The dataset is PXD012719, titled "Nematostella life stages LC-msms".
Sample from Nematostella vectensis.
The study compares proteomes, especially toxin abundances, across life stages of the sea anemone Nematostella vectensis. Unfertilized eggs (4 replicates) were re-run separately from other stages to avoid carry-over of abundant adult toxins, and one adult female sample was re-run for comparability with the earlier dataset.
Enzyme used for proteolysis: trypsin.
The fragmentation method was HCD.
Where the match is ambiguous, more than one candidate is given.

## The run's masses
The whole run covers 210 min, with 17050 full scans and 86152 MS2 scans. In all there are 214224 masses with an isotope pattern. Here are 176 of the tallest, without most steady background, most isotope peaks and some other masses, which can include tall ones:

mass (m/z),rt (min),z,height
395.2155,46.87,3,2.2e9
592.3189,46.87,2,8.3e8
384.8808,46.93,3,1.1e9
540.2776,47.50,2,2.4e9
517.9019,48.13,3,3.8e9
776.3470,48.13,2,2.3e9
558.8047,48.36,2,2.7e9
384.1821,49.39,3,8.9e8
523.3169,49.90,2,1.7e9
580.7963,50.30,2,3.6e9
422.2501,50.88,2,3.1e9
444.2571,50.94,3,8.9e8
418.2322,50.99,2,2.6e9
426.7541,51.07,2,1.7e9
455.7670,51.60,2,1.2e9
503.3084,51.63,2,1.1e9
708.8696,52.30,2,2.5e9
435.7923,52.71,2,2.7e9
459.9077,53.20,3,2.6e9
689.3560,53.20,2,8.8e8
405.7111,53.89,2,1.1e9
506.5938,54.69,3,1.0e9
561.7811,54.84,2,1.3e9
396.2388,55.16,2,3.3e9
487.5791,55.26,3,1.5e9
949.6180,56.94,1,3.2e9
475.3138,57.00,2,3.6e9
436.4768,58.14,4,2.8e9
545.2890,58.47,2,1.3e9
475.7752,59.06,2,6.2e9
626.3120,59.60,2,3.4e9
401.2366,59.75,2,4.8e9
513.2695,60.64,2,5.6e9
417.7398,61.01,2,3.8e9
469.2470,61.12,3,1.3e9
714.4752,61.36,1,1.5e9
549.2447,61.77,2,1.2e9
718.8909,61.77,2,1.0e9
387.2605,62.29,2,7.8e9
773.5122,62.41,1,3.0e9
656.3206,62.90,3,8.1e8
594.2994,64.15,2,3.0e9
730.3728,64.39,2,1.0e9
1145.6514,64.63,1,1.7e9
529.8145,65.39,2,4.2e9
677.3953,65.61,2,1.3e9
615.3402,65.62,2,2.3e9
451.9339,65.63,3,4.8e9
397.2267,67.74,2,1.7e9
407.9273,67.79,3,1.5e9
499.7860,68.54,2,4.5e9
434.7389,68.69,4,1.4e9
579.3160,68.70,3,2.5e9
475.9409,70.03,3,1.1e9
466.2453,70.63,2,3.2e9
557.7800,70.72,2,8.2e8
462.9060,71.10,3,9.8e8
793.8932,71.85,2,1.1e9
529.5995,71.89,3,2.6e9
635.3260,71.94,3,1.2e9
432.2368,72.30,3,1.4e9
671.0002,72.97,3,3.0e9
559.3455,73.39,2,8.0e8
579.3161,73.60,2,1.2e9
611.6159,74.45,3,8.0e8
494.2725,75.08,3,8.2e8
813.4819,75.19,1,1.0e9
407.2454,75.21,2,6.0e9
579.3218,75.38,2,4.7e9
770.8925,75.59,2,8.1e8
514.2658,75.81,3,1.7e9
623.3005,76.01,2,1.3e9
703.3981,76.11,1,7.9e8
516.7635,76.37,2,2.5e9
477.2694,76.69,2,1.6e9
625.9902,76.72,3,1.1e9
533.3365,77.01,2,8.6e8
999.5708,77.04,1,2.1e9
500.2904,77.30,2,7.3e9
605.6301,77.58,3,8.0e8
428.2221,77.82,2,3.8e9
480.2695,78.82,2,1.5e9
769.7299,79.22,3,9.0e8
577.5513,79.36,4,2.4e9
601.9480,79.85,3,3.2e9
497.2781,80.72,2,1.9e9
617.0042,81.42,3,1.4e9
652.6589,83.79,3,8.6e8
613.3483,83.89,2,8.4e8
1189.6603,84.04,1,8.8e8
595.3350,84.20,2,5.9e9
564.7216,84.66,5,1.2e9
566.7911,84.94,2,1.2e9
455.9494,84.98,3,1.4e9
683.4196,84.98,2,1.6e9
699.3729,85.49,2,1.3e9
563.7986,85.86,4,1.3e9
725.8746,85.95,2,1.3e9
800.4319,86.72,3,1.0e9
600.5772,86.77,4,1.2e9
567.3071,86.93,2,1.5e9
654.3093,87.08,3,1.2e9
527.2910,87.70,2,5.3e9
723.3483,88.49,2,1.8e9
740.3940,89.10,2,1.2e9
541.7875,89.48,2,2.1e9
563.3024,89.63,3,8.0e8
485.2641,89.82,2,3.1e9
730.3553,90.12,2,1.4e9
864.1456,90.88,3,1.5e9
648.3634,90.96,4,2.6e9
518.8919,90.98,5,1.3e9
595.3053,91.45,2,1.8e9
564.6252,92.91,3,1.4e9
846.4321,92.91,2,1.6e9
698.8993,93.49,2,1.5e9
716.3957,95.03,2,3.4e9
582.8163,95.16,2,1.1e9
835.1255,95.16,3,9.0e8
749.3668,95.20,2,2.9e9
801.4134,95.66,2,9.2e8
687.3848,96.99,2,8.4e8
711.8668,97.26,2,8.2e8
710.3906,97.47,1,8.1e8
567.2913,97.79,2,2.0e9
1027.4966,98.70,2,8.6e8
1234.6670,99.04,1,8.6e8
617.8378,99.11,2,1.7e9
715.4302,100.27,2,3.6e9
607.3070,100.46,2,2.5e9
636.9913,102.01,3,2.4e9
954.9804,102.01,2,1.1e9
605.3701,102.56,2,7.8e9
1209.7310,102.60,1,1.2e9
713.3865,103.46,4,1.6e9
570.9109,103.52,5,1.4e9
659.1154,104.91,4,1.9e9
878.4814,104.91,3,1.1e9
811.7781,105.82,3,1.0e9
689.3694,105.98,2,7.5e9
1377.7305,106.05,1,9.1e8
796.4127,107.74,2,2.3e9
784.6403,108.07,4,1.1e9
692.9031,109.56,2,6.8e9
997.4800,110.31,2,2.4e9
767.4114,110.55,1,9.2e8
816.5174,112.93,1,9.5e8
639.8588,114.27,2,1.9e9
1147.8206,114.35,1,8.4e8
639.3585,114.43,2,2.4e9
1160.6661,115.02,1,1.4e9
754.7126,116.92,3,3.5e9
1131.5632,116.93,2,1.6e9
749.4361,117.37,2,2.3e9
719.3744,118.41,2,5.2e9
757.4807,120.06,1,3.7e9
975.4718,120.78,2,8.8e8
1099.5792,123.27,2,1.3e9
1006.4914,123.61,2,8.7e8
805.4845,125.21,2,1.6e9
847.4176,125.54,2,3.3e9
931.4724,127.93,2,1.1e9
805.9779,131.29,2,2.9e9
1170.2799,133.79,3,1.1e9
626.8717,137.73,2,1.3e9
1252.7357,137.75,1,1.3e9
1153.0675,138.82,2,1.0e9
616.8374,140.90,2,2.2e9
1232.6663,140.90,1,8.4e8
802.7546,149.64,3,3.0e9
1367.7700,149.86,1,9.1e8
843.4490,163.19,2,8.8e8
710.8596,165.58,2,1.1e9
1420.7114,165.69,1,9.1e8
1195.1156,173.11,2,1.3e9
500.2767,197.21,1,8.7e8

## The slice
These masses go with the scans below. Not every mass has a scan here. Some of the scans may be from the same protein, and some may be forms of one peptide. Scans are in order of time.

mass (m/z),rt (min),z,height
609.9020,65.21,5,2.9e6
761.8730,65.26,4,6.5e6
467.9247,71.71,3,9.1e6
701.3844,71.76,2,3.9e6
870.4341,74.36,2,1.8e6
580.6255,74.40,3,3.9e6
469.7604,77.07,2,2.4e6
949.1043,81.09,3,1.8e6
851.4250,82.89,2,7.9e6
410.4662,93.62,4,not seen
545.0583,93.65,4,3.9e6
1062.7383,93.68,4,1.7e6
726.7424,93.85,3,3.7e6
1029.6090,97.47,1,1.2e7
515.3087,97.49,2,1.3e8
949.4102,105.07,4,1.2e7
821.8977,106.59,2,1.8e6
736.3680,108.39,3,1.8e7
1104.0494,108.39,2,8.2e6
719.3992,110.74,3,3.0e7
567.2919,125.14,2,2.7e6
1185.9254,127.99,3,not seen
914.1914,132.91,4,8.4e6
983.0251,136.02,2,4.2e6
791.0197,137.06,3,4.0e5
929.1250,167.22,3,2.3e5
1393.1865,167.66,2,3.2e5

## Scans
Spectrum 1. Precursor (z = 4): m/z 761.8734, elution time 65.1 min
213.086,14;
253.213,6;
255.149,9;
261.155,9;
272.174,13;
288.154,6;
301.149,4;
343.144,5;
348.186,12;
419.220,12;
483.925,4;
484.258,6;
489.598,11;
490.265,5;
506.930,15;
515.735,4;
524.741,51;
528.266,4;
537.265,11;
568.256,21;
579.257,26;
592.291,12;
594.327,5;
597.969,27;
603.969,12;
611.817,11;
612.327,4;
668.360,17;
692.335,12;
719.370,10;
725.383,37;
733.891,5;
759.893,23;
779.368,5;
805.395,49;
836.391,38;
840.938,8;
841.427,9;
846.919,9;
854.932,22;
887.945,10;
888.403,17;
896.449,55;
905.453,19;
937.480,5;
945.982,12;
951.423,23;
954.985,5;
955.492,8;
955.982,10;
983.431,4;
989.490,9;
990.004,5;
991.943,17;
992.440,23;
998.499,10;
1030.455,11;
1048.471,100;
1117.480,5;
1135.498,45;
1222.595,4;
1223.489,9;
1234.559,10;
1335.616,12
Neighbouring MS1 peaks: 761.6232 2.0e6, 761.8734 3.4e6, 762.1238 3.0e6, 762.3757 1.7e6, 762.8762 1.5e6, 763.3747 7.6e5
Proposed sequence: LKTNHIGHTGYLNC[Carbamidomethyl]VTVSPDGSLC[Carbamidomethyl]ASGGK selected as M+1
Confidence in the match: 99%
Not ruled out: none in contention
Source protein: Small ribosomal subunit protein RACK1 (NEMVEDRAFT_v1g167953, A7S9A5)
Fragment matches: y3 = 261.16; y4 = 348.19; y5 = 419.22; y6 = 579.26; y7 = 692.34; y8 = 779.37; y9 = 836.39; y10 = 951.42; y11 = 1048.47; y11²⁺ = 524.74; y12 = 1135.50; y12²⁺ = 568.26; y13 = 1234.56; y14 = 1335.62; b5 = 594.33; b11²⁺ = 611.82; b12²⁺ = 668.36; b13²⁺ = 725.38; b13³⁺ = 483.93; b14²⁺ = 805.40; b14³⁺ = 537.27; b15²⁺ = 854.93; b16²⁺ = 905.45; b16³⁺ = 603.97; b17²⁺ = 954.99; b18²⁺ = 998.50; y11-H2O = 1030.46; y11-H2O²⁺ = 515.74; y12-H2O = 1117.48; b16-H2O²⁺ = 896.45; b17-H2O²⁺ = 945.98; b18-H2O²⁺ = 989.49; b18-NH3²⁺ = 990.00; internal-PD = 213.09; internal-TVS = 288.15; b13³⁺ 13C = 484.26; b17²⁺ 13C = 955.49

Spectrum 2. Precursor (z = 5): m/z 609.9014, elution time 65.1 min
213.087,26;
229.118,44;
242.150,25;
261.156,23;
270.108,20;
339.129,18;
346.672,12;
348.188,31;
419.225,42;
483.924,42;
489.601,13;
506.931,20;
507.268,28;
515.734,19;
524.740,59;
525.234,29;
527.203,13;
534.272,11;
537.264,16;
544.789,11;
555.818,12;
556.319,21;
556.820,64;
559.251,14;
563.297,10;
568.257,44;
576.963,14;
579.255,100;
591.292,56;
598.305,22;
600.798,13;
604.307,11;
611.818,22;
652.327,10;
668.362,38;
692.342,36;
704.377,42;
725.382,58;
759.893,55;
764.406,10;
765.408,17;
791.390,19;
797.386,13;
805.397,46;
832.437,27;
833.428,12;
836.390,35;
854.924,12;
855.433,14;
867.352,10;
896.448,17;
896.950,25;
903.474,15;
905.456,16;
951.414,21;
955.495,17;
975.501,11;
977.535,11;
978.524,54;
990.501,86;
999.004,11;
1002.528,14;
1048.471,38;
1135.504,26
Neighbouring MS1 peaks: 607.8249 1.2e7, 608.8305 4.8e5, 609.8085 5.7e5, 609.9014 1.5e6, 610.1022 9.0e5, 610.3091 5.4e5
Proposed sequence: LKTNHIGHTGYLNC[Carbamidomethyl]VTVSPDGSLC[Carbamidomethyl]ASGGK selected as M+2
Confidence in the match: 99%
Not ruled out: none in contention
Source protein: Small ribosomal subunit protein RACK1 (NEMVEDRAFT_v1g167953, A7S9A5)
Fragment matches: y3 = 261.16; y4 = 348.19; y5 = 419.23; y6 = 579.26; y7 = 692.34; y7²⁺ = 346.67; y9 = 836.39; y10 = 951.41; y11 = 1048.47; y11²⁺ = 524.74; y12 = 1135.50; y12²⁺ = 568.26; b11²⁺ = 611.82; b12²⁺ = 668.36; b13²⁺ = 725.38; b13³⁺ = 483.92; b14²⁺ = 805.40; b14³⁺ = 537.26; b15²⁺ = 854.92; b16²⁺ = 905.46; y11-H2O²⁺ = 515.73; y12-H2O²⁺ = 559.25; b16-H2O²⁺ = 896.45; b16-NH3²⁺ = 896.95; internal-PD = 213.09; internal-PDG = 270.11; b15²⁺ 13C = 855.43

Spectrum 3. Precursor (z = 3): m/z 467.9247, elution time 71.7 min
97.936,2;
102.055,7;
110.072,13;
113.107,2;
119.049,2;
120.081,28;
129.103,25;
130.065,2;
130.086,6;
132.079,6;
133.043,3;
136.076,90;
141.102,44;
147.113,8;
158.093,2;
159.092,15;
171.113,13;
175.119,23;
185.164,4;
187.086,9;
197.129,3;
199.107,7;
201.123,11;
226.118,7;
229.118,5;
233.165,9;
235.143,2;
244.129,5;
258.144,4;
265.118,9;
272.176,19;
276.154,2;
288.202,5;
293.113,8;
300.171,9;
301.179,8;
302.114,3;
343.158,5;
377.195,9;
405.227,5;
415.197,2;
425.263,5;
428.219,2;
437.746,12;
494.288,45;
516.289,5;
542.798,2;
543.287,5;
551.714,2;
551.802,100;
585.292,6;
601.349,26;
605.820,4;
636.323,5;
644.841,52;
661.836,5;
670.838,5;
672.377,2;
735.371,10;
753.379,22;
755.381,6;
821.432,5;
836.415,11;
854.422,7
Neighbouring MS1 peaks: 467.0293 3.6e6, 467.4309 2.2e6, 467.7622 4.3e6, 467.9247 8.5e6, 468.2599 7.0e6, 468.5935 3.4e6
Proposed sequence: LWDLNAGVTTRR
Confidence in the match: 90%
Not ruled out: none in contention
Source protein: Small ribosomal subunit protein RACK1 (NEMVEDRAFT_v1g167953, A7S9A5)
Fragment matches: y1 = 175.12; y8²⁺ = 437.75; y9²⁺ = 494.29; y10²⁺ = 551.80; y11²⁺ = 644.84; b2 = 300.17; b3 = 415.20; y1-NH3 = 158.09; y4-NH3 = 516.29; y6-NH3 = 672.38; y10-H2O²⁺ = 542.80; y10-NH3²⁺ = 543.29; y11-NH3²⁺ = 636.32; b11-NH3²⁺ = 605.82; a2 = 272.18; internal-GVT = 258.14; internal-DLN = 343.16; Imm-W = 159.09

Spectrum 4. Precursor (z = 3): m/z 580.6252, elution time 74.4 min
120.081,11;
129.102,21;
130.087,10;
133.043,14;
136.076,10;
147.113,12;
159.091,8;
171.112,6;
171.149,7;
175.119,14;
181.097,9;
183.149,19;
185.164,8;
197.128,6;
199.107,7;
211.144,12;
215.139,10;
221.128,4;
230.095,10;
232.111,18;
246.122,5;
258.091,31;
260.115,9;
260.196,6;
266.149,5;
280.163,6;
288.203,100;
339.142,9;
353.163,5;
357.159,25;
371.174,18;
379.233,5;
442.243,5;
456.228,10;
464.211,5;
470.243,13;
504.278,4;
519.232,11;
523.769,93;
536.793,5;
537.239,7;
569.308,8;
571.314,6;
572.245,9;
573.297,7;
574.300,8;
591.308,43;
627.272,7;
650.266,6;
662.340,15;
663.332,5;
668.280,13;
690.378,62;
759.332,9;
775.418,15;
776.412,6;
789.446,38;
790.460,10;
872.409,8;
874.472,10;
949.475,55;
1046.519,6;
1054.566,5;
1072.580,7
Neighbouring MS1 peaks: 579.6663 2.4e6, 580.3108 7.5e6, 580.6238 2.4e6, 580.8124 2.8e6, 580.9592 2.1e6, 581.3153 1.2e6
Proposed sequence: HSNPTMPTVLAEDSLK
Confidence in the match: 99%
Not ruled out: none in contention
Source protein: Mini-chromosome maintenance complex-binding protein (NEMVEDRAFT_v1g160748, A7RN02)
Fragment matches: y1 = 147.11; y2 = 260.20; y5 = 591.31; y6 = 662.34; y7 = 775.42; y8 = 874.47; y10 = 1072.58; y10²⁺ = 536.79; b3 = 339.14; b5 = 537.24; b6 = 668.28; y1-H2O = 129.10; y1-NH3 = 130.09; y5-H2O = 573.30; y10-H2O = 1054.57; b5-H2O = 519.23; b5-H2O²⁺ = 260.12; b6-H2O = 650.27

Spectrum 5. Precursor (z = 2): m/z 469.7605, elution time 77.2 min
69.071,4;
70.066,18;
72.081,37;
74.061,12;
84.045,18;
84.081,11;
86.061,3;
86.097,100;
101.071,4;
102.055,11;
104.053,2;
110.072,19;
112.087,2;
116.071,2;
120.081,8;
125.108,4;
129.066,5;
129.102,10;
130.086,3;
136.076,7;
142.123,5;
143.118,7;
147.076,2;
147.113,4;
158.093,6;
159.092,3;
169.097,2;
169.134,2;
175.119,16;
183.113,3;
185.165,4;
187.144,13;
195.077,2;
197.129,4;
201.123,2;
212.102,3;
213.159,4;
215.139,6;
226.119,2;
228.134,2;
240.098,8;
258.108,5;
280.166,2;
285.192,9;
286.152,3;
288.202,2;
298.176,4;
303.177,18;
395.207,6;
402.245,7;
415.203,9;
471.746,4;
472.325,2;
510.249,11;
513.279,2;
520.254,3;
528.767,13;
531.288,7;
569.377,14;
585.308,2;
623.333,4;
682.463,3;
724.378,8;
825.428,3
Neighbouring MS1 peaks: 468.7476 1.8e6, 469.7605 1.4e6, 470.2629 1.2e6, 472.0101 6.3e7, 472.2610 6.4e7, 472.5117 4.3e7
Proposed sequence: ITTIGMFR
Confidence in the match: 99%
Not ruled out: none in contention
Source protein: GH18 domain-containing protein (NEMVEDRAFT_v1g171613, A7SKK4)
Fragment matches: y1 = 175.12; y4 = 510.25; y5 = 623.33; y6 = 724.38; y7 = 825.43; b2 = 215.14; y1-NH3 = 158.09; b2-H2O = 197.13; b3-H2O = 298.18; a2 = 187.14; Imm-T = 74.06; Imm-L/I = 86.10; Imm-M = 104.05; Imm-R-NH3 = 112.09; Imm-F = 120.08

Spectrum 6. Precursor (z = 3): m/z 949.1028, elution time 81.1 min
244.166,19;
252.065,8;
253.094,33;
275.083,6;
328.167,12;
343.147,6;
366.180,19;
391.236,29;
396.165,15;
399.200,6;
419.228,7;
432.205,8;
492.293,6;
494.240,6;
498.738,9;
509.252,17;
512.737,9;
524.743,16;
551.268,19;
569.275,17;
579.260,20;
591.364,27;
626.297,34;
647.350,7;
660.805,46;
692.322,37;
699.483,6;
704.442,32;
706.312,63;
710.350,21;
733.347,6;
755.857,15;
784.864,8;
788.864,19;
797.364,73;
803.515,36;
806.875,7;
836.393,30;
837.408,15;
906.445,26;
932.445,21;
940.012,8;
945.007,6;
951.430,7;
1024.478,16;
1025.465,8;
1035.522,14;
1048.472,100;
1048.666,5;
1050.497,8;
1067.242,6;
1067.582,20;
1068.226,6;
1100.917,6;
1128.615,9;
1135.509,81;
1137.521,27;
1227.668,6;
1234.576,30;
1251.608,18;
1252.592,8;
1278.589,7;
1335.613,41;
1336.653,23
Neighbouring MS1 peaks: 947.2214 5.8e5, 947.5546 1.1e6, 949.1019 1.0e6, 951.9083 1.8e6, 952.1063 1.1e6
Proposed sequence: [Carbamyl]-TNHIGHTGYLNC[Carbamidomethyl]VTVSPDGSLC[Carbamidomethyl]ASGGK
Confidence in the match: 75%
Not ruled out: something else (25%)
Source protein: Small ribosomal subunit protein RACK1 (NEMVEDRAFT_v1g167953, A7S9A5), if the peptide is right
Fragment matches: y5 = 419.23; y6 = 579.26; y9 = 836.39; y10 = 951.43; y11 = 1048.47; y11²⁺ = 524.74; y12 = 1135.51; y13 = 1234.58; y14 = 1335.61; b3 = 396.17; b4 = 509.25; b9 = 1024.48; b9²⁺ = 512.74; b10 = 1137.52; b10²⁺ = 569.28; b11 = 1251.61; b11²⁺ = 626.30; b12²⁺ = 706.31; b13²⁺ = 755.86; y16-H2O²⁺ = 788.86; b14-H2O²⁺ = 797.36; b19-NH3²⁺ = 1025.47; internal-NC[Carbamidomethyl] = 275.08

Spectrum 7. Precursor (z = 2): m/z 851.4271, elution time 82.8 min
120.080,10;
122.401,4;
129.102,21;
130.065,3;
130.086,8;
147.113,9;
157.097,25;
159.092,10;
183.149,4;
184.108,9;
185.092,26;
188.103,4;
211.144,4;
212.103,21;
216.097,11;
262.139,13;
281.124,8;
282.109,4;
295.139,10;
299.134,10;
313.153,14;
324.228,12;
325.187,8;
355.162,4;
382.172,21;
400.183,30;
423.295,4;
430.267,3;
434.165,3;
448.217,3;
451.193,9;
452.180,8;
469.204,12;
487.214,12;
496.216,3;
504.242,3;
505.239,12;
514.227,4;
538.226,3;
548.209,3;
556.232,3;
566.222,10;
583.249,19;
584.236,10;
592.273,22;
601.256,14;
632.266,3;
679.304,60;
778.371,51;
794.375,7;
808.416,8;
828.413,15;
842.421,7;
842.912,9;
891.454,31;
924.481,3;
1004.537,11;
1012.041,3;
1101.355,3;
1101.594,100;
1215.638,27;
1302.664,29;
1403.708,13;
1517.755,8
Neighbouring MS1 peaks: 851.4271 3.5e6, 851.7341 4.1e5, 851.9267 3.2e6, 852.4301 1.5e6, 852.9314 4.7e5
Proposed sequence: SPNTSNPIIVSSGWDK
Confidence in the match: 99%
Not ruled out: none in contention
Source protein: Small ribosomal subunit protein RACK1 (NEMVEDRAFT_v1g167953, A7S9A5)
Fragment matches: y1 = 147.11; y2 = 262.14; y3 = 448.22; y4 = 505.24; y5 = 592.27; y6 = 679.30; y7 = 778.37; y8 = 891.45; y9 = 1004.54; y10 = 1101.59; y11 = 1215.64; y12 = 1302.66; y13 = 1403.71; y14 = 1517.76; b2 = 185.09; b3 = 299.13; b4 = 400.18; b5 = 487.21; b6 = 601.26; b9 = 924.48; y1-H2O = 129.10; y1-NH3 = 130.09; b3-H2O = 281.12; b3-NH3 = 282.11; b4-H2O = 382.17; b5-H2O = 469.20; b6-H2O = 583.25; b6-NH3 = 584.24; b8-NH3 = 794.38; a2 = 157.10; p-H2O²⁺ = 842.42; p-NH3²⁺ = 842.91; internal-PI-CO = 183.15; internal-PN-CO = 184.11; internal-NT-CO = 188.10; internal-PI = 211.14; internal-PN = 212.10; internal-NT = 216.10; internal-PII = 324.23; internal-NPI = 325.19; internal-PIIV = 423.30; internal-PNTSN = 514.23; Imm-W = 159.09

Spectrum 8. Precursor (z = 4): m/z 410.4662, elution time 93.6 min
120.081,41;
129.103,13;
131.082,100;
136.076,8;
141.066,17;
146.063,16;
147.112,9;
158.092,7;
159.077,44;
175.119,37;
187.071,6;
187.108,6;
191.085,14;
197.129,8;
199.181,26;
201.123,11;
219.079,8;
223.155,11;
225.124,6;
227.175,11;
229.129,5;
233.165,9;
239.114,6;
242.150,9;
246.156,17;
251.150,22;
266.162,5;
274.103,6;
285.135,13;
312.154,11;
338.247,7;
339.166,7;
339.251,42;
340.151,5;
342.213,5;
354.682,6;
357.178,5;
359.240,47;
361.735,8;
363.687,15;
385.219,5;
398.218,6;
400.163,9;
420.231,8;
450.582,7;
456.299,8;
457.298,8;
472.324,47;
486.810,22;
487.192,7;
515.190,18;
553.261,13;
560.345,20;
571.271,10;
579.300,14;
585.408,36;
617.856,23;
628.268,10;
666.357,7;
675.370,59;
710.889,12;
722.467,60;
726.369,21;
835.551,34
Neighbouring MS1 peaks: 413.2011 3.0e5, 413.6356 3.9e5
Proposed sequence: MSADDFHLHLLLAR
Confidence in the match: 99%
Not ruled out: none in contention
Source protein: Mini-chromosome maintenance complex-binding protein (NEMVEDRAFT_v1g160748, A7RN02)
Fragment matches: y1 = 175.12; y2 = 246.16; y3 = 359.24; y4 = 472.32; y5 = 585.41; y6 = 722.47; y6²⁺ = 361.74; y7 = 835.55; y8²⁺ = 486.81; y9²⁺ = 560.35; y10²⁺ = 617.86; y11²⁺ = 675.37; y11³⁺ = 450.58; y12²⁺ = 710.89; b2 = 219.08; y1-NH3 = 158.09; y2-NH3 = 229.13; y3-NH3 = 342.21; a2 = 191.09; internal-SA-CO = 131.08; internal-SA-H2O = 141.07; internal-SA = 159.08; internal-AD = 187.07; internal-LL-CO = 199.18; internal-HL-CO = 223.16; internal-LL = 227.18; internal-HL = 251.15; internal-SAD = 274.10; internal-FH = 285.14; internal-FHL = 398.22; internal-DFH = 400.16; internal-DDFH = 515.19; Imm-F = 120.08

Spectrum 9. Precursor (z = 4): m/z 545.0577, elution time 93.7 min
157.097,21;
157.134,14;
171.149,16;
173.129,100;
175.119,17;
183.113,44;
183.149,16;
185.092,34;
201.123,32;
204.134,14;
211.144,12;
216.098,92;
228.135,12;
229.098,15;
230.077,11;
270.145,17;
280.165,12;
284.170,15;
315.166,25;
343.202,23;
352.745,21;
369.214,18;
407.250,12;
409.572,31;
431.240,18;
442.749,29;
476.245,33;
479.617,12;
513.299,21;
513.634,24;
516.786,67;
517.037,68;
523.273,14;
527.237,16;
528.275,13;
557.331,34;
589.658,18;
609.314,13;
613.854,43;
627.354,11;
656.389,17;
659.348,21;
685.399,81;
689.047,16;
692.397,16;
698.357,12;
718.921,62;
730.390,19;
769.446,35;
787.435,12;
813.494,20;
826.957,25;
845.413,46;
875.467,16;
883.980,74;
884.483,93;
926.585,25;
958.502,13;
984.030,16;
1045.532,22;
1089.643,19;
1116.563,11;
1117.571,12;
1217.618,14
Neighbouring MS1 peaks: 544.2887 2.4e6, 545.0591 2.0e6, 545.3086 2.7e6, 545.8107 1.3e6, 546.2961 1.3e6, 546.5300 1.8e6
Proposed sequence: IPSINDTPLHYLKPNSLVR
Confidence in the match: 99%
Not ruled out: none in contention
Source protein: Mini-chromosome maintenance complex-binding protein (NEMVEDRAFT_v1g160748, A7RN02)
Fragment matches: y1 = 175.12; y6 = 685.40; y6²⁺ = 343.20; y7 = 813.49; y7²⁺ = 407.25; y8 = 926.59; y9 = 1089.64; y10²⁺ = 613.85; y10³⁺ = 409.57; y12²⁺ = 718.92; y12³⁺ = 479.62; y13²⁺ = 769.45; y13³⁺ = 513.30; y14²⁺ = 826.96; y15²⁺ = 883.98; y15³⁺ = 589.66; y16³⁺ = 627.35; y17²⁺ = 984.03; y18⁴⁺ = 516.79; b2 = 211.14; y15-NH3²⁺ = 875.47; b3-H2O = 280.17; a2 = 183.15; internal-SIN = 315.17; y13³⁺ 13C = 513.63; y18⁴⁺ 13C = 517.04; y15²⁺ 13C = 884.48

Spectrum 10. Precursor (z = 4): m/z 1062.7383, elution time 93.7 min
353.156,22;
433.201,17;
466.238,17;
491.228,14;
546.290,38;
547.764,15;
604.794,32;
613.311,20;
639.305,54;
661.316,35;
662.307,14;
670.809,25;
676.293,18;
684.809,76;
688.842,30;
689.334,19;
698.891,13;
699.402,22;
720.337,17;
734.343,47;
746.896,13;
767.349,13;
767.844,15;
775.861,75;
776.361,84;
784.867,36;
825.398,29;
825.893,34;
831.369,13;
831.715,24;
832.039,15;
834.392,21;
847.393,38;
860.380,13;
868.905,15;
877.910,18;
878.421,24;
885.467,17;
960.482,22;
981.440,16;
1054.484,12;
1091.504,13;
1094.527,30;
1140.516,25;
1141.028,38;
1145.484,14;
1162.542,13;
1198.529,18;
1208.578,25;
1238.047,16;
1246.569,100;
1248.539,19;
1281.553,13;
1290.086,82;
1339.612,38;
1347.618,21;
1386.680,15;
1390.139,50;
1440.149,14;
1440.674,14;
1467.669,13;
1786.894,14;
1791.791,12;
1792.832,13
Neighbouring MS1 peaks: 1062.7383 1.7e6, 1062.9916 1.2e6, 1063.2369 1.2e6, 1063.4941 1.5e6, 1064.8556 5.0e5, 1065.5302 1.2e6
Proposed sequence: TNHIGHTGYLNC[Carbamidomethyl]VTVSPDGSLC[Carbamidomethyl]ASGGKDGQAMLWDLNDGK selected as M+2
Confidence in the match: 90%
Not ruled out: none in contention
Source protein: Small ribosomal subunit protein RACK1 (NEMVEDRAFT_v1g167953, A7S9A5)
Fragment matches: y4 = 433.20; y5 = 546.29; y6 = 661.32; y7 = 847.39; y8 = 960.48; y9 = 1091.50; y10 = 1162.54; y12 = 1347.62; y22²⁺ = 1140.52; y24²⁺ = 1246.57; y24³⁺ = 831.37; y25²⁺ = 1290.09; y25³⁺ = 860.38; y26²⁺ = 1339.61; y27²⁺ = 1390.14; b3 = 353.16; b4 = 466.24; b9 = 981.44; b9²⁺ = 491.23; b10 = 1094.53; b10²⁺ = 547.76; b11 = 1208.58; b11²⁺ = 604.79; b12²⁺ = 684.81; b13 = 1467.67; b13²⁺ = 734.34; b14²⁺ = 784.87; b15²⁺ = 834.39; b16²⁺ = 877.91; y24-NH3²⁺ = 1238.05; y25-NH3²⁺ = 1281.55; b12-NH3²⁺ = 676.29; b14-H2O²⁺ = 775.86; b14-NH3²⁺ = 776.36; b15-H2O²⁺ = 825.40; b15-NH3²⁺ = 825.89; b16-H2O²⁺ = 868.91

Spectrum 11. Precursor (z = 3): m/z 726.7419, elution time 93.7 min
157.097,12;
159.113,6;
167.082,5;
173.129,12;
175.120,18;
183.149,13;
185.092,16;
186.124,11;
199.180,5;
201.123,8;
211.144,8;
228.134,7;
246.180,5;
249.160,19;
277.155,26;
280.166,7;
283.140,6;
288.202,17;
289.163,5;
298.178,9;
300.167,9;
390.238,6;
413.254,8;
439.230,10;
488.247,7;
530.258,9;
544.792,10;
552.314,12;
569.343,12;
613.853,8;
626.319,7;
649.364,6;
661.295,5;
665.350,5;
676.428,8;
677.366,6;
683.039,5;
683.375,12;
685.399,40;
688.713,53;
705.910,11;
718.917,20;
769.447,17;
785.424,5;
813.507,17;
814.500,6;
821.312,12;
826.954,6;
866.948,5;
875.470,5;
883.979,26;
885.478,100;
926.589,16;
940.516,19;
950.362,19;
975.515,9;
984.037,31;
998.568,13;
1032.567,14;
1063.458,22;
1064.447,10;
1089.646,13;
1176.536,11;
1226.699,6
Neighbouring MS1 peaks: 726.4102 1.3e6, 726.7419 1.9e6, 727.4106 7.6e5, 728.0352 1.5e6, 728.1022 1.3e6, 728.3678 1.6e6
Proposed sequence: IPSINDTPLHYLKPNSLVR selected as M+1
Confidence in the match: 99%
Not ruled out: none in contention
Source protein: Mini-chromosome maintenance complex-binding protein (NEMVEDRAFT_v1g160748, A7RN02)
Fragment matches: y1 = 175.12; y6 = 685.40; y7 = 813.51; y8 = 926.59; y9 = 1089.65; y10 = 1226.70; y10²⁺ = 613.85; y12²⁺ = 718.92; y13²⁺ = 769.45; y14²⁺ = 826.95; y15²⁺ = 883.98; y16²⁺ = 940.52; y17²⁺ = 984.04; y18²⁺ = 1032.57; y18³⁺ = 688.71; b2 = 211.14; b3 = 298.18; b10²⁺ = 544.79; b11²⁺ = 626.32; y15-NH3²⁺ = 875.47; y17-NH3²⁺ = 975.52; b3-H2O = 280.17; a2 = 183.15

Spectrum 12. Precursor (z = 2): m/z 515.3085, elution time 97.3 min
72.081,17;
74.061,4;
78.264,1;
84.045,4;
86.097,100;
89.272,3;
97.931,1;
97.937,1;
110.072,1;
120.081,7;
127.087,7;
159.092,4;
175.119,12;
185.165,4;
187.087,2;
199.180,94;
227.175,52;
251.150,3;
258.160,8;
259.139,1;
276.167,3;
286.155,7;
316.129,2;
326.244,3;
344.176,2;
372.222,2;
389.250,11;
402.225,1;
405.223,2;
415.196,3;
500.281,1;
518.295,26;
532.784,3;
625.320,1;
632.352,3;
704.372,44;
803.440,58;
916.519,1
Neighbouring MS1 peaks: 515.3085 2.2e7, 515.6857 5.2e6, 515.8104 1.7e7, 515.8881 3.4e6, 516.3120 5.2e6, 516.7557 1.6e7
Proposed sequence: LIVWELTR
Confidence in the match: 99%
Not ruled out: none in contention
Source protein: Small ribosomal subunit protein RACK1 (NEMVEDRAFT_v1g167953, A7S9A5)
Fragment matches: y1 = 175.12; y2 = 276.17; y3 = 389.25; y4 = 518.30; y5 = 704.37; y6 = 803.44; y6²⁺ = 402.23; y7 = 916.52; b2 = 227.18; b3 = 326.24; y2-NH3 = 259.14; y3-NH3 = 372.22; y4-H2O = 500.28; y5-NH3²⁺ = 344.18; a2 = 199.18; internal-VW-CO = 258.16; internal-VW = 286.16; internal-WE = 316.13; internal-VWE = 415.20; Imm-V = 72.08; Imm-T = 74.06; Imm-E-H2O = 84.05; Imm-L/I = 86.10; Imm-W = 159.09

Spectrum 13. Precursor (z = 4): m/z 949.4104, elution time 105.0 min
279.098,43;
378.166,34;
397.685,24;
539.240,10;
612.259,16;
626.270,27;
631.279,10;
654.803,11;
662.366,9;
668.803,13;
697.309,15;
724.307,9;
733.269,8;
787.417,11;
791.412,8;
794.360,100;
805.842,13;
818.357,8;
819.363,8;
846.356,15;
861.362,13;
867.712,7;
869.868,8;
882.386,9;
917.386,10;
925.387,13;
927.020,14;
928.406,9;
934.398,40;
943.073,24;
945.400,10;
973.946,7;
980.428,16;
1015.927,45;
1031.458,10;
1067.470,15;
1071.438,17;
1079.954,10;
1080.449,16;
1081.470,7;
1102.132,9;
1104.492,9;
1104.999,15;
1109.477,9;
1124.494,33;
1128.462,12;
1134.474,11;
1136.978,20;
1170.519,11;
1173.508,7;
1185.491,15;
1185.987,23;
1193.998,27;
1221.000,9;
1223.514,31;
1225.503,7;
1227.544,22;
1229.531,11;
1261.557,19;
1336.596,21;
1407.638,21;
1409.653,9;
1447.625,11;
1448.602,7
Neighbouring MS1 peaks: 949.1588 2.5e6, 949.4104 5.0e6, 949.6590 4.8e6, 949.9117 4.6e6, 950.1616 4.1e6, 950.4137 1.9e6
Proposed sequence: no confident match

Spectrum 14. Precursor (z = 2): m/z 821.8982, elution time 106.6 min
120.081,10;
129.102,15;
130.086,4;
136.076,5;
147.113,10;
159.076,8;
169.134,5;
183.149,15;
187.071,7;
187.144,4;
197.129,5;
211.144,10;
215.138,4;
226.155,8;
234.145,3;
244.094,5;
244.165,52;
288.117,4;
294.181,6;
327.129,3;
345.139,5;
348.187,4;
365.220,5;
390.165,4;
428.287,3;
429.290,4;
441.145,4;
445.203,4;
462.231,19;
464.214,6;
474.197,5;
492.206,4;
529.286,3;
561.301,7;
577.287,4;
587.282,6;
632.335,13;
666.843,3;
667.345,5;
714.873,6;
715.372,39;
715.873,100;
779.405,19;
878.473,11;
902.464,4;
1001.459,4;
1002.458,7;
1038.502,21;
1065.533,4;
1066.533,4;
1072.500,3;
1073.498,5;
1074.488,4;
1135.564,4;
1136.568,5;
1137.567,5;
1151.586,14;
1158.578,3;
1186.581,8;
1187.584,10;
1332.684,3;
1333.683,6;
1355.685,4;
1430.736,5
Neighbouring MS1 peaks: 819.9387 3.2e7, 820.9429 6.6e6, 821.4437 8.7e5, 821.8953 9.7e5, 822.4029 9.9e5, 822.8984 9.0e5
Proposed sequence: TGEGFLC[Carbamidomethyl]VFAVNNSK
Confidence in the match: 99%
Not ruled out: none in contention
Source protein: small monomeric GTPase (NEMVEDRAFT_v1g247341, A7STP5)
Fragment matches: y1 = 147.11; y2 = 234.15; y3 = 348.19; y4 = 462.23; y5 = 561.30; y6 = 632.34; y7 = 779.41; y8 = 878.47; y9 = 1038.50; y10 = 1151.59; y12 = 1355.69; b2 = 159.08; b3 = 288.12; b4 = 345.14; b5 = 492.21; y1-H2O = 129.10; y1-NH3 = 130.09; y4-NH3 = 445.20; b4-H2O = 327.13; b5-H2O = 474.20; b6-H2O = 587.28; a5 = 464.21; internal-GEG = 244.09; Imm-F = 120.08

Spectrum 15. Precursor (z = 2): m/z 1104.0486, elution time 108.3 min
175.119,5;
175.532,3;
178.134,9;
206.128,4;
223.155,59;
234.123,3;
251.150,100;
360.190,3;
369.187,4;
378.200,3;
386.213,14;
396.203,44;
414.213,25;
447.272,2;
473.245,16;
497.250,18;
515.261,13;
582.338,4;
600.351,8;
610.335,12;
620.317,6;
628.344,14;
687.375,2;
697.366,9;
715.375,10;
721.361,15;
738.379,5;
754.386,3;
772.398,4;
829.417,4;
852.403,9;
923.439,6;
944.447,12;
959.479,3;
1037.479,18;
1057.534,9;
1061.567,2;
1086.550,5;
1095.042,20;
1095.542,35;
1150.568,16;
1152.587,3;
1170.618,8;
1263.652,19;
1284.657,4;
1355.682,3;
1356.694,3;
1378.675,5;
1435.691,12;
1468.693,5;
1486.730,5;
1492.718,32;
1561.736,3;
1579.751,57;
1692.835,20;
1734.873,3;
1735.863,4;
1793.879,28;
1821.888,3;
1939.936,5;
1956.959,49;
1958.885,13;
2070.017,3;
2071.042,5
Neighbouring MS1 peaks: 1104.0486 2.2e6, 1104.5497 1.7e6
Proposed sequence: HLYTLSGGDIINAMTFSPNR
Confidence in the match: 99%
Not ruled out: none in contention
Source protein: Small ribosomal subunit protein RACK1 (NEMVEDRAFT_v1g167953, A7S9A5)
Fragment matches: y1 = 175.12; y3 = 386.21; y4 = 473.25; y5 = 620.32; y6 = 721.36; y7 = 852.40; y8 = 923.44; y9 = 1037.48; y10 = 1150.57; y11 = 1263.65; y12 = 1378.68; y13 = 1435.69; y14 = 1492.72; y15 = 1579.75; y16 = 1692.84; y17 = 1793.88; y18 = 1956.96; y19 = 2070.02; b2 = 251.15; b3 = 414.21; b4 = 515.26; b5 = 628.34; b6 = 715.38; b7 = 772.40; b8 = 829.42; b9 = 944.45; b10 = 1057.53; b11 = 1170.62; b12 = 1284.66; b13 = 1355.68; b14 = 1486.73; b17 = 1821.89; y3-NH3 = 369.19; y15-H2O = 1561.74; y18-NH3 = 1939.94; b3-H2O = 396.20; b4-H2O = 497.25; b5-H2O = 610.34; b6-H2O = 697.37; b7-H2O = 754.39; a2 = 223.16; a5 = 600.35; p-H2O²⁺ = 1095.04; p-NH3²⁺ = 1095.54; internal-LYT-H2O = 360.19; internal-LYT = 378.20; b13 13C = 1356.69

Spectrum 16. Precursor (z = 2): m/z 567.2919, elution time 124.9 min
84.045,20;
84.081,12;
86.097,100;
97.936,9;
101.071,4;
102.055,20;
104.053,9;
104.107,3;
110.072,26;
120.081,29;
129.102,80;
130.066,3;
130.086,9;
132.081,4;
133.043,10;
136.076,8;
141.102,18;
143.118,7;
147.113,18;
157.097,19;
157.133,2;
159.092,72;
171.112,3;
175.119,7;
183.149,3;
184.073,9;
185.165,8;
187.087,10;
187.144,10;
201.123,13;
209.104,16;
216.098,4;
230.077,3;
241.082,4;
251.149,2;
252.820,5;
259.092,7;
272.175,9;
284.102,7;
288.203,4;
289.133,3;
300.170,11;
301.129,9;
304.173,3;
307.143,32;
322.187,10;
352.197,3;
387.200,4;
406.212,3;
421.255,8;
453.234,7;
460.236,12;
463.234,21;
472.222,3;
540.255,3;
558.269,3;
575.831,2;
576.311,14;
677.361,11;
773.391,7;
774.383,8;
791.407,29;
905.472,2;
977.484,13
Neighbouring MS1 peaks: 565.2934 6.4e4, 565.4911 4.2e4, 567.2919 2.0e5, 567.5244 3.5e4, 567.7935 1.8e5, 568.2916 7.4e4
Proposed sequence: [Carbamyl]-LWNTLGVC[Carbamidomethyl]K
Confidence in the match: 90%
Not ruled out: none in contention
Source protein: Small ribosomal subunit protein RACK1 (NEMVEDRAFT_v1g167953, A7S9A5)
Fragment matches: y1 = 147.11; y2 = 307.14; y3 = 406.21; y4 = 463.23; y5 = 576.31; y6 = 677.36; y7 = 791.41; y8 = 977.48; b1 = 157.10; b4 = 558.27; y1-NH3 = 130.09; y2-H2O = 289.13; y7-H2O = 773.39; y7-NH3 = 774.38; y7-H2O²⁺ = 387.20; b4-H2O = 540.26; a1 = 129.10; internal-LG-CO = 143.12; internal-LG = 171.11; internal-NT = 216.10; internal-WN = 301.13; Imm-K-NH3 = 84.08; Imm-L/I = 86.10; Imm-C(cam) = 133.04; Imm-W = 159.09

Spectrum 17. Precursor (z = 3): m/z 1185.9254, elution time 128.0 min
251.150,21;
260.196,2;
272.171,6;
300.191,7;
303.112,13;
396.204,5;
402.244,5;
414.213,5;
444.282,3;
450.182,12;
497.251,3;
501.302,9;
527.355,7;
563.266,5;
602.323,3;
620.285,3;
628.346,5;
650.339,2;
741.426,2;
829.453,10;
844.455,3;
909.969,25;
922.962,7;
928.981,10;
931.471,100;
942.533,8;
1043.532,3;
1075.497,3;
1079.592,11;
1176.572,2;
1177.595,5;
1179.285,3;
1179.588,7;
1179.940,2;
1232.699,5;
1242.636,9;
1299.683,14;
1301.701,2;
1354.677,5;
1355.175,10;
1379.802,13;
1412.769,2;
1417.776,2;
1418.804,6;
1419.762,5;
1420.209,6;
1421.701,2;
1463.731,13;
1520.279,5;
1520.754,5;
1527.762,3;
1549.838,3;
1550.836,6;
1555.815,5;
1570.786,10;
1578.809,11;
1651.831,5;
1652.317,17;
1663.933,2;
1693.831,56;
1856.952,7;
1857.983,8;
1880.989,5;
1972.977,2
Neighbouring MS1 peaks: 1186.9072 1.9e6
Proposed sequence: HLYTLSGGDIIN[Deamidated]AMTFSPNRYWLC[Carbamidomethyl]AAVGPSIK selected as M+2
Confidence in the match: 85%
Not ruled out: HLYTLSGGDIINAMTFSPN[Deamidated]RYWLC[Carbamidomethyl]AAVGPSIK selected as M+2 (5%)
Source protein: Small ribosomal subunit protein RACK1 (NEMVEDRAFT_v1g167953, A7S9A5)
Fragment matches, taking the likeliest candidate: y2 = 260.20; y4 = 444.28; y5 = 501.30; y16²⁺ = 909.97; y26²⁺ = 1420.21; y27²⁺ = 1463.73; y29²⁺ = 1570.79; y30²⁺ = 1652.32; b2 = 251.15; b3 = 414.21; b5 = 628.35; y24-NH3²⁺ = 1354.68; b3-H2O = 396.20; b4-H2O = 497.25; p-NH3³⁺ = 1179.59; internal-C[Carbamidomethyl]AA = 303.11; y24-NH3²⁺ 13C = 1355.18

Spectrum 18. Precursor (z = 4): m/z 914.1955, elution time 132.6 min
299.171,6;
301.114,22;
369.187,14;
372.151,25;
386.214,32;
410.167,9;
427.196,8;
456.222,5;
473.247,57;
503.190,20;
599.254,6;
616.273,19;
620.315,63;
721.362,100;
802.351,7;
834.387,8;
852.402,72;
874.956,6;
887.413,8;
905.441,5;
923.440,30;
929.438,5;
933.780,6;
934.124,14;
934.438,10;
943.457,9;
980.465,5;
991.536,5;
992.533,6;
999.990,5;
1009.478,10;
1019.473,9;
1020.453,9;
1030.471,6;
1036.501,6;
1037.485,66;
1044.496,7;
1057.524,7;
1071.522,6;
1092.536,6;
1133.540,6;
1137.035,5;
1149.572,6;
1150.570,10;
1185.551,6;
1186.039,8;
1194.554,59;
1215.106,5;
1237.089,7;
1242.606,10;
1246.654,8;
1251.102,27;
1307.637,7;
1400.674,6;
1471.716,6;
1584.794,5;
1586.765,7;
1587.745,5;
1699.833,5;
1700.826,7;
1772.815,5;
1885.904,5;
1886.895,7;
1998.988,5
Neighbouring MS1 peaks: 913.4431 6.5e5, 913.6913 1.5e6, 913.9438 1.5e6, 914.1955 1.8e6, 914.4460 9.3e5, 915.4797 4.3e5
Proposed sequence: DGQAMLWDLNDGKHLYTLSGGDIINAMTFSPNR selected as M+3
Confidence in the match: 99%
Not ruled out: none in contention
Source protein: Small ribosomal subunit protein RACK1 (NEMVEDRAFT_v1g167953, A7S9A5)
Fragment matches: y3 = 386.21; y4 = 473.25; y5 = 620.32; y6 = 721.36; y7 = 852.40; y8 = 923.44; y9 = 1037.49; y10 = 1150.57; b3 = 301.11; b4 = 372.15; b5 = 503.19; b6 = 616.27; b7 = 802.35; b9 = 1030.47; b16²⁺ = 929.44; b18²⁺ = 1036.50; b21²⁺ = 1137.04; b22²⁺ = 1194.55; b23²⁺ = 1251.10; b23³⁺ = 834.39; b24²⁺ = 1307.64; b26³⁺ = 933.78; y3-NH3 = 369.19; y4-NH3 = 456.22; y8-H2O = 905.44; y9-H2O = 1019.47; y9-NH3 = 1020.45; y10-NH3 = 1133.54; b6-NH3 = 599.25; b22-H2O²⁺ = 1185.55; b22-NH3²⁺ = 1186.04; internal-INA = 299.17

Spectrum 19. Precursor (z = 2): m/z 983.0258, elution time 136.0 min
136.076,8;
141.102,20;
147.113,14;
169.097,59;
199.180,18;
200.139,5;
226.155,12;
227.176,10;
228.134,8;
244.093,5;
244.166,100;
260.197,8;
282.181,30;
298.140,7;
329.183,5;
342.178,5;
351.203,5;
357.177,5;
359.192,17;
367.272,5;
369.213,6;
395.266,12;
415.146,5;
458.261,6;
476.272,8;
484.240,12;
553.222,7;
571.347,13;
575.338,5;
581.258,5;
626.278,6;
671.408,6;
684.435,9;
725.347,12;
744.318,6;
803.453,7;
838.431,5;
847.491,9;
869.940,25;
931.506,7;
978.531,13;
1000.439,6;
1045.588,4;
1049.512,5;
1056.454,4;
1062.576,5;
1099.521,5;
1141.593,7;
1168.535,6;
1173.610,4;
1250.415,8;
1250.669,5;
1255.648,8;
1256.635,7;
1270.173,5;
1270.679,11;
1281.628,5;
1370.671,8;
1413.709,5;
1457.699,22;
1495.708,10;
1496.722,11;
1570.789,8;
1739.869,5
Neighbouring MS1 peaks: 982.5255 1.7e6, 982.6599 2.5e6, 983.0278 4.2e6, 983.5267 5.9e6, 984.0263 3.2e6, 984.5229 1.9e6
Proposed sequence: LLPALSDNYMYLLVDPK
Confidence in the match: 99%
Not ruled out: none in contention
Source protein: hydroxyacylglutathione hydrolase (NEMVEDRAFT_v1g84777, A7RKI7)
Fragment matches: y1 = 147.11; y2 = 244.17; y3 = 359.19; y4 = 458.26; y5 = 571.35; y6 = 684.44; y7 = 847.49; y8 = 978.53; y9 = 1141.59; y10 = 1255.65; y11 = 1370.67; y12 = 1457.70; y13 = 1570.79; y15²⁺ = 869.94; b2 = 227.18; b4 = 395.27; b11 = 1281.63; y2-H2O = 226.16; a2 = 199.18; a4 = 367.27; internal-PA-CO = 141.10; internal-PA = 169.10; internal-LPA = 282.18; internal-PALS = 369.21; internal-PALSD = 484.24; Imm-Y = 136.08

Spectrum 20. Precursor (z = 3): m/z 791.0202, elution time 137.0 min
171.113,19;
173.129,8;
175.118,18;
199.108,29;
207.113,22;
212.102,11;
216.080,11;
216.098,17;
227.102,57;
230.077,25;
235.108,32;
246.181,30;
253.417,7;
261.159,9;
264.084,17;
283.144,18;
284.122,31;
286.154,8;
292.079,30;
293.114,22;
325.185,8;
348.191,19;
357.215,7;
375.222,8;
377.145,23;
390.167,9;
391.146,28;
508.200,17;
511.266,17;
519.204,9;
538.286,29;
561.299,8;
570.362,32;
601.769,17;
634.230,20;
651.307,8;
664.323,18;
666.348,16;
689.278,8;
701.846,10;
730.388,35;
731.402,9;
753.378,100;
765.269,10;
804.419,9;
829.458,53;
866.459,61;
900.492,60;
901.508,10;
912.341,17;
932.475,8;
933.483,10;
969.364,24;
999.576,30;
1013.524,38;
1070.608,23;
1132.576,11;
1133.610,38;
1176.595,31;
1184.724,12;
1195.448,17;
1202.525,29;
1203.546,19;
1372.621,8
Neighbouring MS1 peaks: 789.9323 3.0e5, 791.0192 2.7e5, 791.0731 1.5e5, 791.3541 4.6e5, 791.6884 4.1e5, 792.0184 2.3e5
Proposed sequence: C[Carbamidomethyl]MVQDMFGPEYFLSQYEVK
Confidence in the match: 99%
Not ruled out: none in contention
Source protein: Mini-chromosome maintenance complex-binding protein (NEMVEDRAFT_v1g160748, A7RN02)
Fragment matches: y2 = 246.18; y3 = 375.22; y4 = 538.29; y5 = 666.35; y6 = 753.38; y7 = 866.46; y8 = 1013.52; y9 = 1176.60; y11²⁺ = 701.85; b2 = 292.08; b3 = 391.15; b4 = 519.20; b5 = 634.23; b6 = 765.27; b7 = 912.34; b8 = 969.36; b10 = 1195.45; y3-H2O = 357.22; a2 = 264.08; internal-GPE = 284.12; internal-FLS = 348.19; internal-PEY = 390.17; internal-SQYE = 508.20

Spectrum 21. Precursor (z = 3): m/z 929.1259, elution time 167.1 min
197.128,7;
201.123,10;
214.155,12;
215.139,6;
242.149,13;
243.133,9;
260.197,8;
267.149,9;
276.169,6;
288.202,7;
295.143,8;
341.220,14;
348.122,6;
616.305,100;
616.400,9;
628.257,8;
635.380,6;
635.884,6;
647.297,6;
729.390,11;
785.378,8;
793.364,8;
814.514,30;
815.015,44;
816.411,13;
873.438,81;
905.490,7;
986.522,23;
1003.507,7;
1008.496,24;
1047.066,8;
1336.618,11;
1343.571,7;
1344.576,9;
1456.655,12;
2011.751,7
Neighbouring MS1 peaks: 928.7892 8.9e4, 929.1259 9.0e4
Proposed sequence: FFEGSPPEMYSALIEVLGSLPENTR selected as M+2
Confidence in the match: 90%
Not ruled out: none in contention
Source protein: hydroxyacylglutathione hydrolase (NEMVEDRAFT_v1g84777, A7RKI7)
Fragment matches: y2 = 276.17; y5 = 616.31; y6 = 729.39; y7 = 816.41; y8 = 873.44; y9 = 986.52; b2 = 295.14; b12 = 1343.57; b13 = 1456.66; a2 = 267.15; internal-SL = 201.12; internal-IE-CO = 215.14; internal-IE = 243.13; b12 13C = 1344.58

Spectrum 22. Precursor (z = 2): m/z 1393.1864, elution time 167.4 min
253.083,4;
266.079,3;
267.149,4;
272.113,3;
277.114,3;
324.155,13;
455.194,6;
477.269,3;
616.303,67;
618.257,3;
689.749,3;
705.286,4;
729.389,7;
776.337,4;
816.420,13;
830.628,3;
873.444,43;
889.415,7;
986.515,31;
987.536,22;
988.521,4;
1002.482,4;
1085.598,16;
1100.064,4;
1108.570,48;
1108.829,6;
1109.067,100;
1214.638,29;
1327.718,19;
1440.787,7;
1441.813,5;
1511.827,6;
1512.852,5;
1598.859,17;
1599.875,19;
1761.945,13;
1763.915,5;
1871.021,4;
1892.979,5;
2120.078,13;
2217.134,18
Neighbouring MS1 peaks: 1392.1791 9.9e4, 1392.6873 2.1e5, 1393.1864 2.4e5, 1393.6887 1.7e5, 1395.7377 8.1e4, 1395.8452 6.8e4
Proposed sequence: FFEGSPPEMYSALIEVLGSLPENTR selected as M+2
Confidence in the match: 99%
Not ruled out: none in contention
Source protein: hydroxyacylglutathione hydrolase (NEMVEDRAFT_v1g84777, A7RKI7)
Fragment matches: y5 = 616.30; y6 = 729.39; y7 = 816.42; y8 = 873.44; y9 = 986.52; y10 = 1085.60; y11 = 1214.64; y12 = 1327.72; y13 = 1440.79; y14 = 1511.83; y15 = 1598.86; y16 = 1761.95; y17 = 1892.98; y20²⁺ = 1108.57; y20-NH3²⁺ = 1100.06; a2 = 267.15; internal-PPE = 324.16; internal-PPEM = 455.19; internal-PPEMY = 618.26; internal-PPEMYS = 705.29; y20²⁺ 13C = 1109.07; y15 13C = 1599.88

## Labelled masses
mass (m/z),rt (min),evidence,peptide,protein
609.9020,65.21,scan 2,LKTNHIGHTGYLNC[Carbamidomethyl]VTVSPDGSLC[Carbamidomethyl]ASGGK selected as M+2,Small ribosomal subunit protein RACK1 (A7S9A5)
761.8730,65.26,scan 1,LKTNHIGHTGYLNC[Carbamidomethyl]VTVSPDGSLC[Carbamidomethyl]ASGGK selected as M+1,Small ribosomal subunit protein RACK1 (A7S9A5)
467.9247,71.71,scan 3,LWDLNAGVTTRR,Small ribosomal subunit protein RACK1 (A7S9A5)
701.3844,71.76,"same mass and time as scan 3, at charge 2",LWDLNAGVTTRR,Small ribosomal subunit protein RACK1 (A7S9A5)
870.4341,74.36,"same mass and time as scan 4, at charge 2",HSNPTMPTVLAEDSLK,Mini-chromosome maintenance complex-binding protein (A7RN02)
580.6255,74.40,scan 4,HSNPTMPTVLAEDSLK,Mini-chromosome maintenance complex-binding protein (A7RN02)
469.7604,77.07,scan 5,ITTIGMFR,GH18 domain-containing protein (A7SKK4)
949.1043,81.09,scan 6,[Carbamyl]-TNHIGHTGYLNC[Carbamidomethyl]VTVSPDGSLC[Carbamidomethyl]ASGGK (uncertain),"Small ribosomal subunit protein RACK1 (A7S9A5), if the peptide is right"
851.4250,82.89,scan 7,SPNTSNPIIVSSGWDK,Small ribosomal subunit protein RACK1 (A7S9A5)
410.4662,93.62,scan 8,MSADDFHLHLLLAR,Mini-chromosome maintenance complex-binding protein (A7RN02)
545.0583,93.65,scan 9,IPSINDTPLHYLKPNSLVR,Mini-chromosome maintenance complex-binding protein (A7RN02)
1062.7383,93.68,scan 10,TNHIGHTGYLNC[Carbamidomethyl]VTVSPDGSLC[Carbamidomethyl]ASGGKDGQAMLWDLNDGK selected as M+2,Small ribosomal subunit protein RACK1 (A7S9A5)
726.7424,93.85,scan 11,IPSINDTPLHYLKPNSLVR selected as M+1,Mini-chromosome maintenance complex-binding protein (A7RN02)
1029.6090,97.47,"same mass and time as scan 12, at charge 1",LIVWELTR,Small ribosomal subunit protein RACK1 (A7S9A5)
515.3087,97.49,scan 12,LIVWELTR,Small ribosomal subunit protein RACK1 (A7S9A5)
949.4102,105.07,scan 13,unlabelled,-
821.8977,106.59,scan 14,TGEGFLC[Carbamidomethyl]VFAVNNSK,small monomeric GTPase (A7STP5)
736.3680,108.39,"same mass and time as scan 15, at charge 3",HLYTLSGGDIINAMTFSPNR,Small ribosomal subunit protein RACK1 (A7S9A5)
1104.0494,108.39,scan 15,HLYTLSGGDIINAMTFSPNR,Small ribosomal subunit protein RACK1 (A7S9A5)
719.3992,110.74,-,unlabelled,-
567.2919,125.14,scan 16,[Carbamyl]-LWNTLGVC[Carbamidomethyl]K,Small ribosomal subunit protein RACK1 (A7S9A5)
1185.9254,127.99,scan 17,HLYTLSGGDIIN[Deamidated]AMTFSPNRYWLC[Carbamidomethyl]AAVGPSIK selected as M+2,Small ribosomal subunit protein RACK1 (A7S9A5)
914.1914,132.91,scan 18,DGQAMLWDLNDGKHLYTLSGGDIINAMTFSPNR selected as M+3,Small ribosomal subunit protein RACK1 (A7S9A5)
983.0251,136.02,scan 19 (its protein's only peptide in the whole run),LLPALSDNYMYLLVDPK,hydroxyacylglutathione hydrolase (A7RKI7) (rests on one peptide)
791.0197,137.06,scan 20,C[Carbamidomethyl]MVQDMFGPEYFLSQYEVK,Mini-chromosome maintenance complex-binding protein (A7RN02)
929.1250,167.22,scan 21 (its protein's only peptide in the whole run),FFEGSPPEMYSALIEVLGSLPENTR selected as M+2,hydroxyacylglutathione hydrolase (A7RKI7) (rests on one peptide)
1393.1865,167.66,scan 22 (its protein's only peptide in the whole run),FFEGSPPEMYSALIEVLGSLPENTR selected as M+2,hydroxyacylglutathione hydrolase (A7RKI7) (rests on one peptide)

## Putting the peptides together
- Scans 1, 2, 3, 7, 10, 12, 15, 16, 17 and 18: 9 peptides of Small ribosomal subunit protein RACK1 (NEMVEDRAFT_v1g167953, A7S9A5). These scans cover residues 40-47, 89-100, 131-139, 157-172 and 184-257 of its 315 residues. Scan 6 may belong here too.
- Scans 4, 8, 9, 11 and 20: 4 peptides of Mini-chromosome maintenance complex-binding protein (NEMVEDRAFT_v1g160748, A7RN02). These scans cover residues 46-64, 67-85, 312-327 and 579-592 of its 627 residues.
- Scans 19, 21 and 22: 2 peptides of hydroxyacylglutathione hydrolase (NEMVEDRAFT_v1g84777, A7RKI7). These scans cover residues 5-21 and 143-167 of its 256 residues.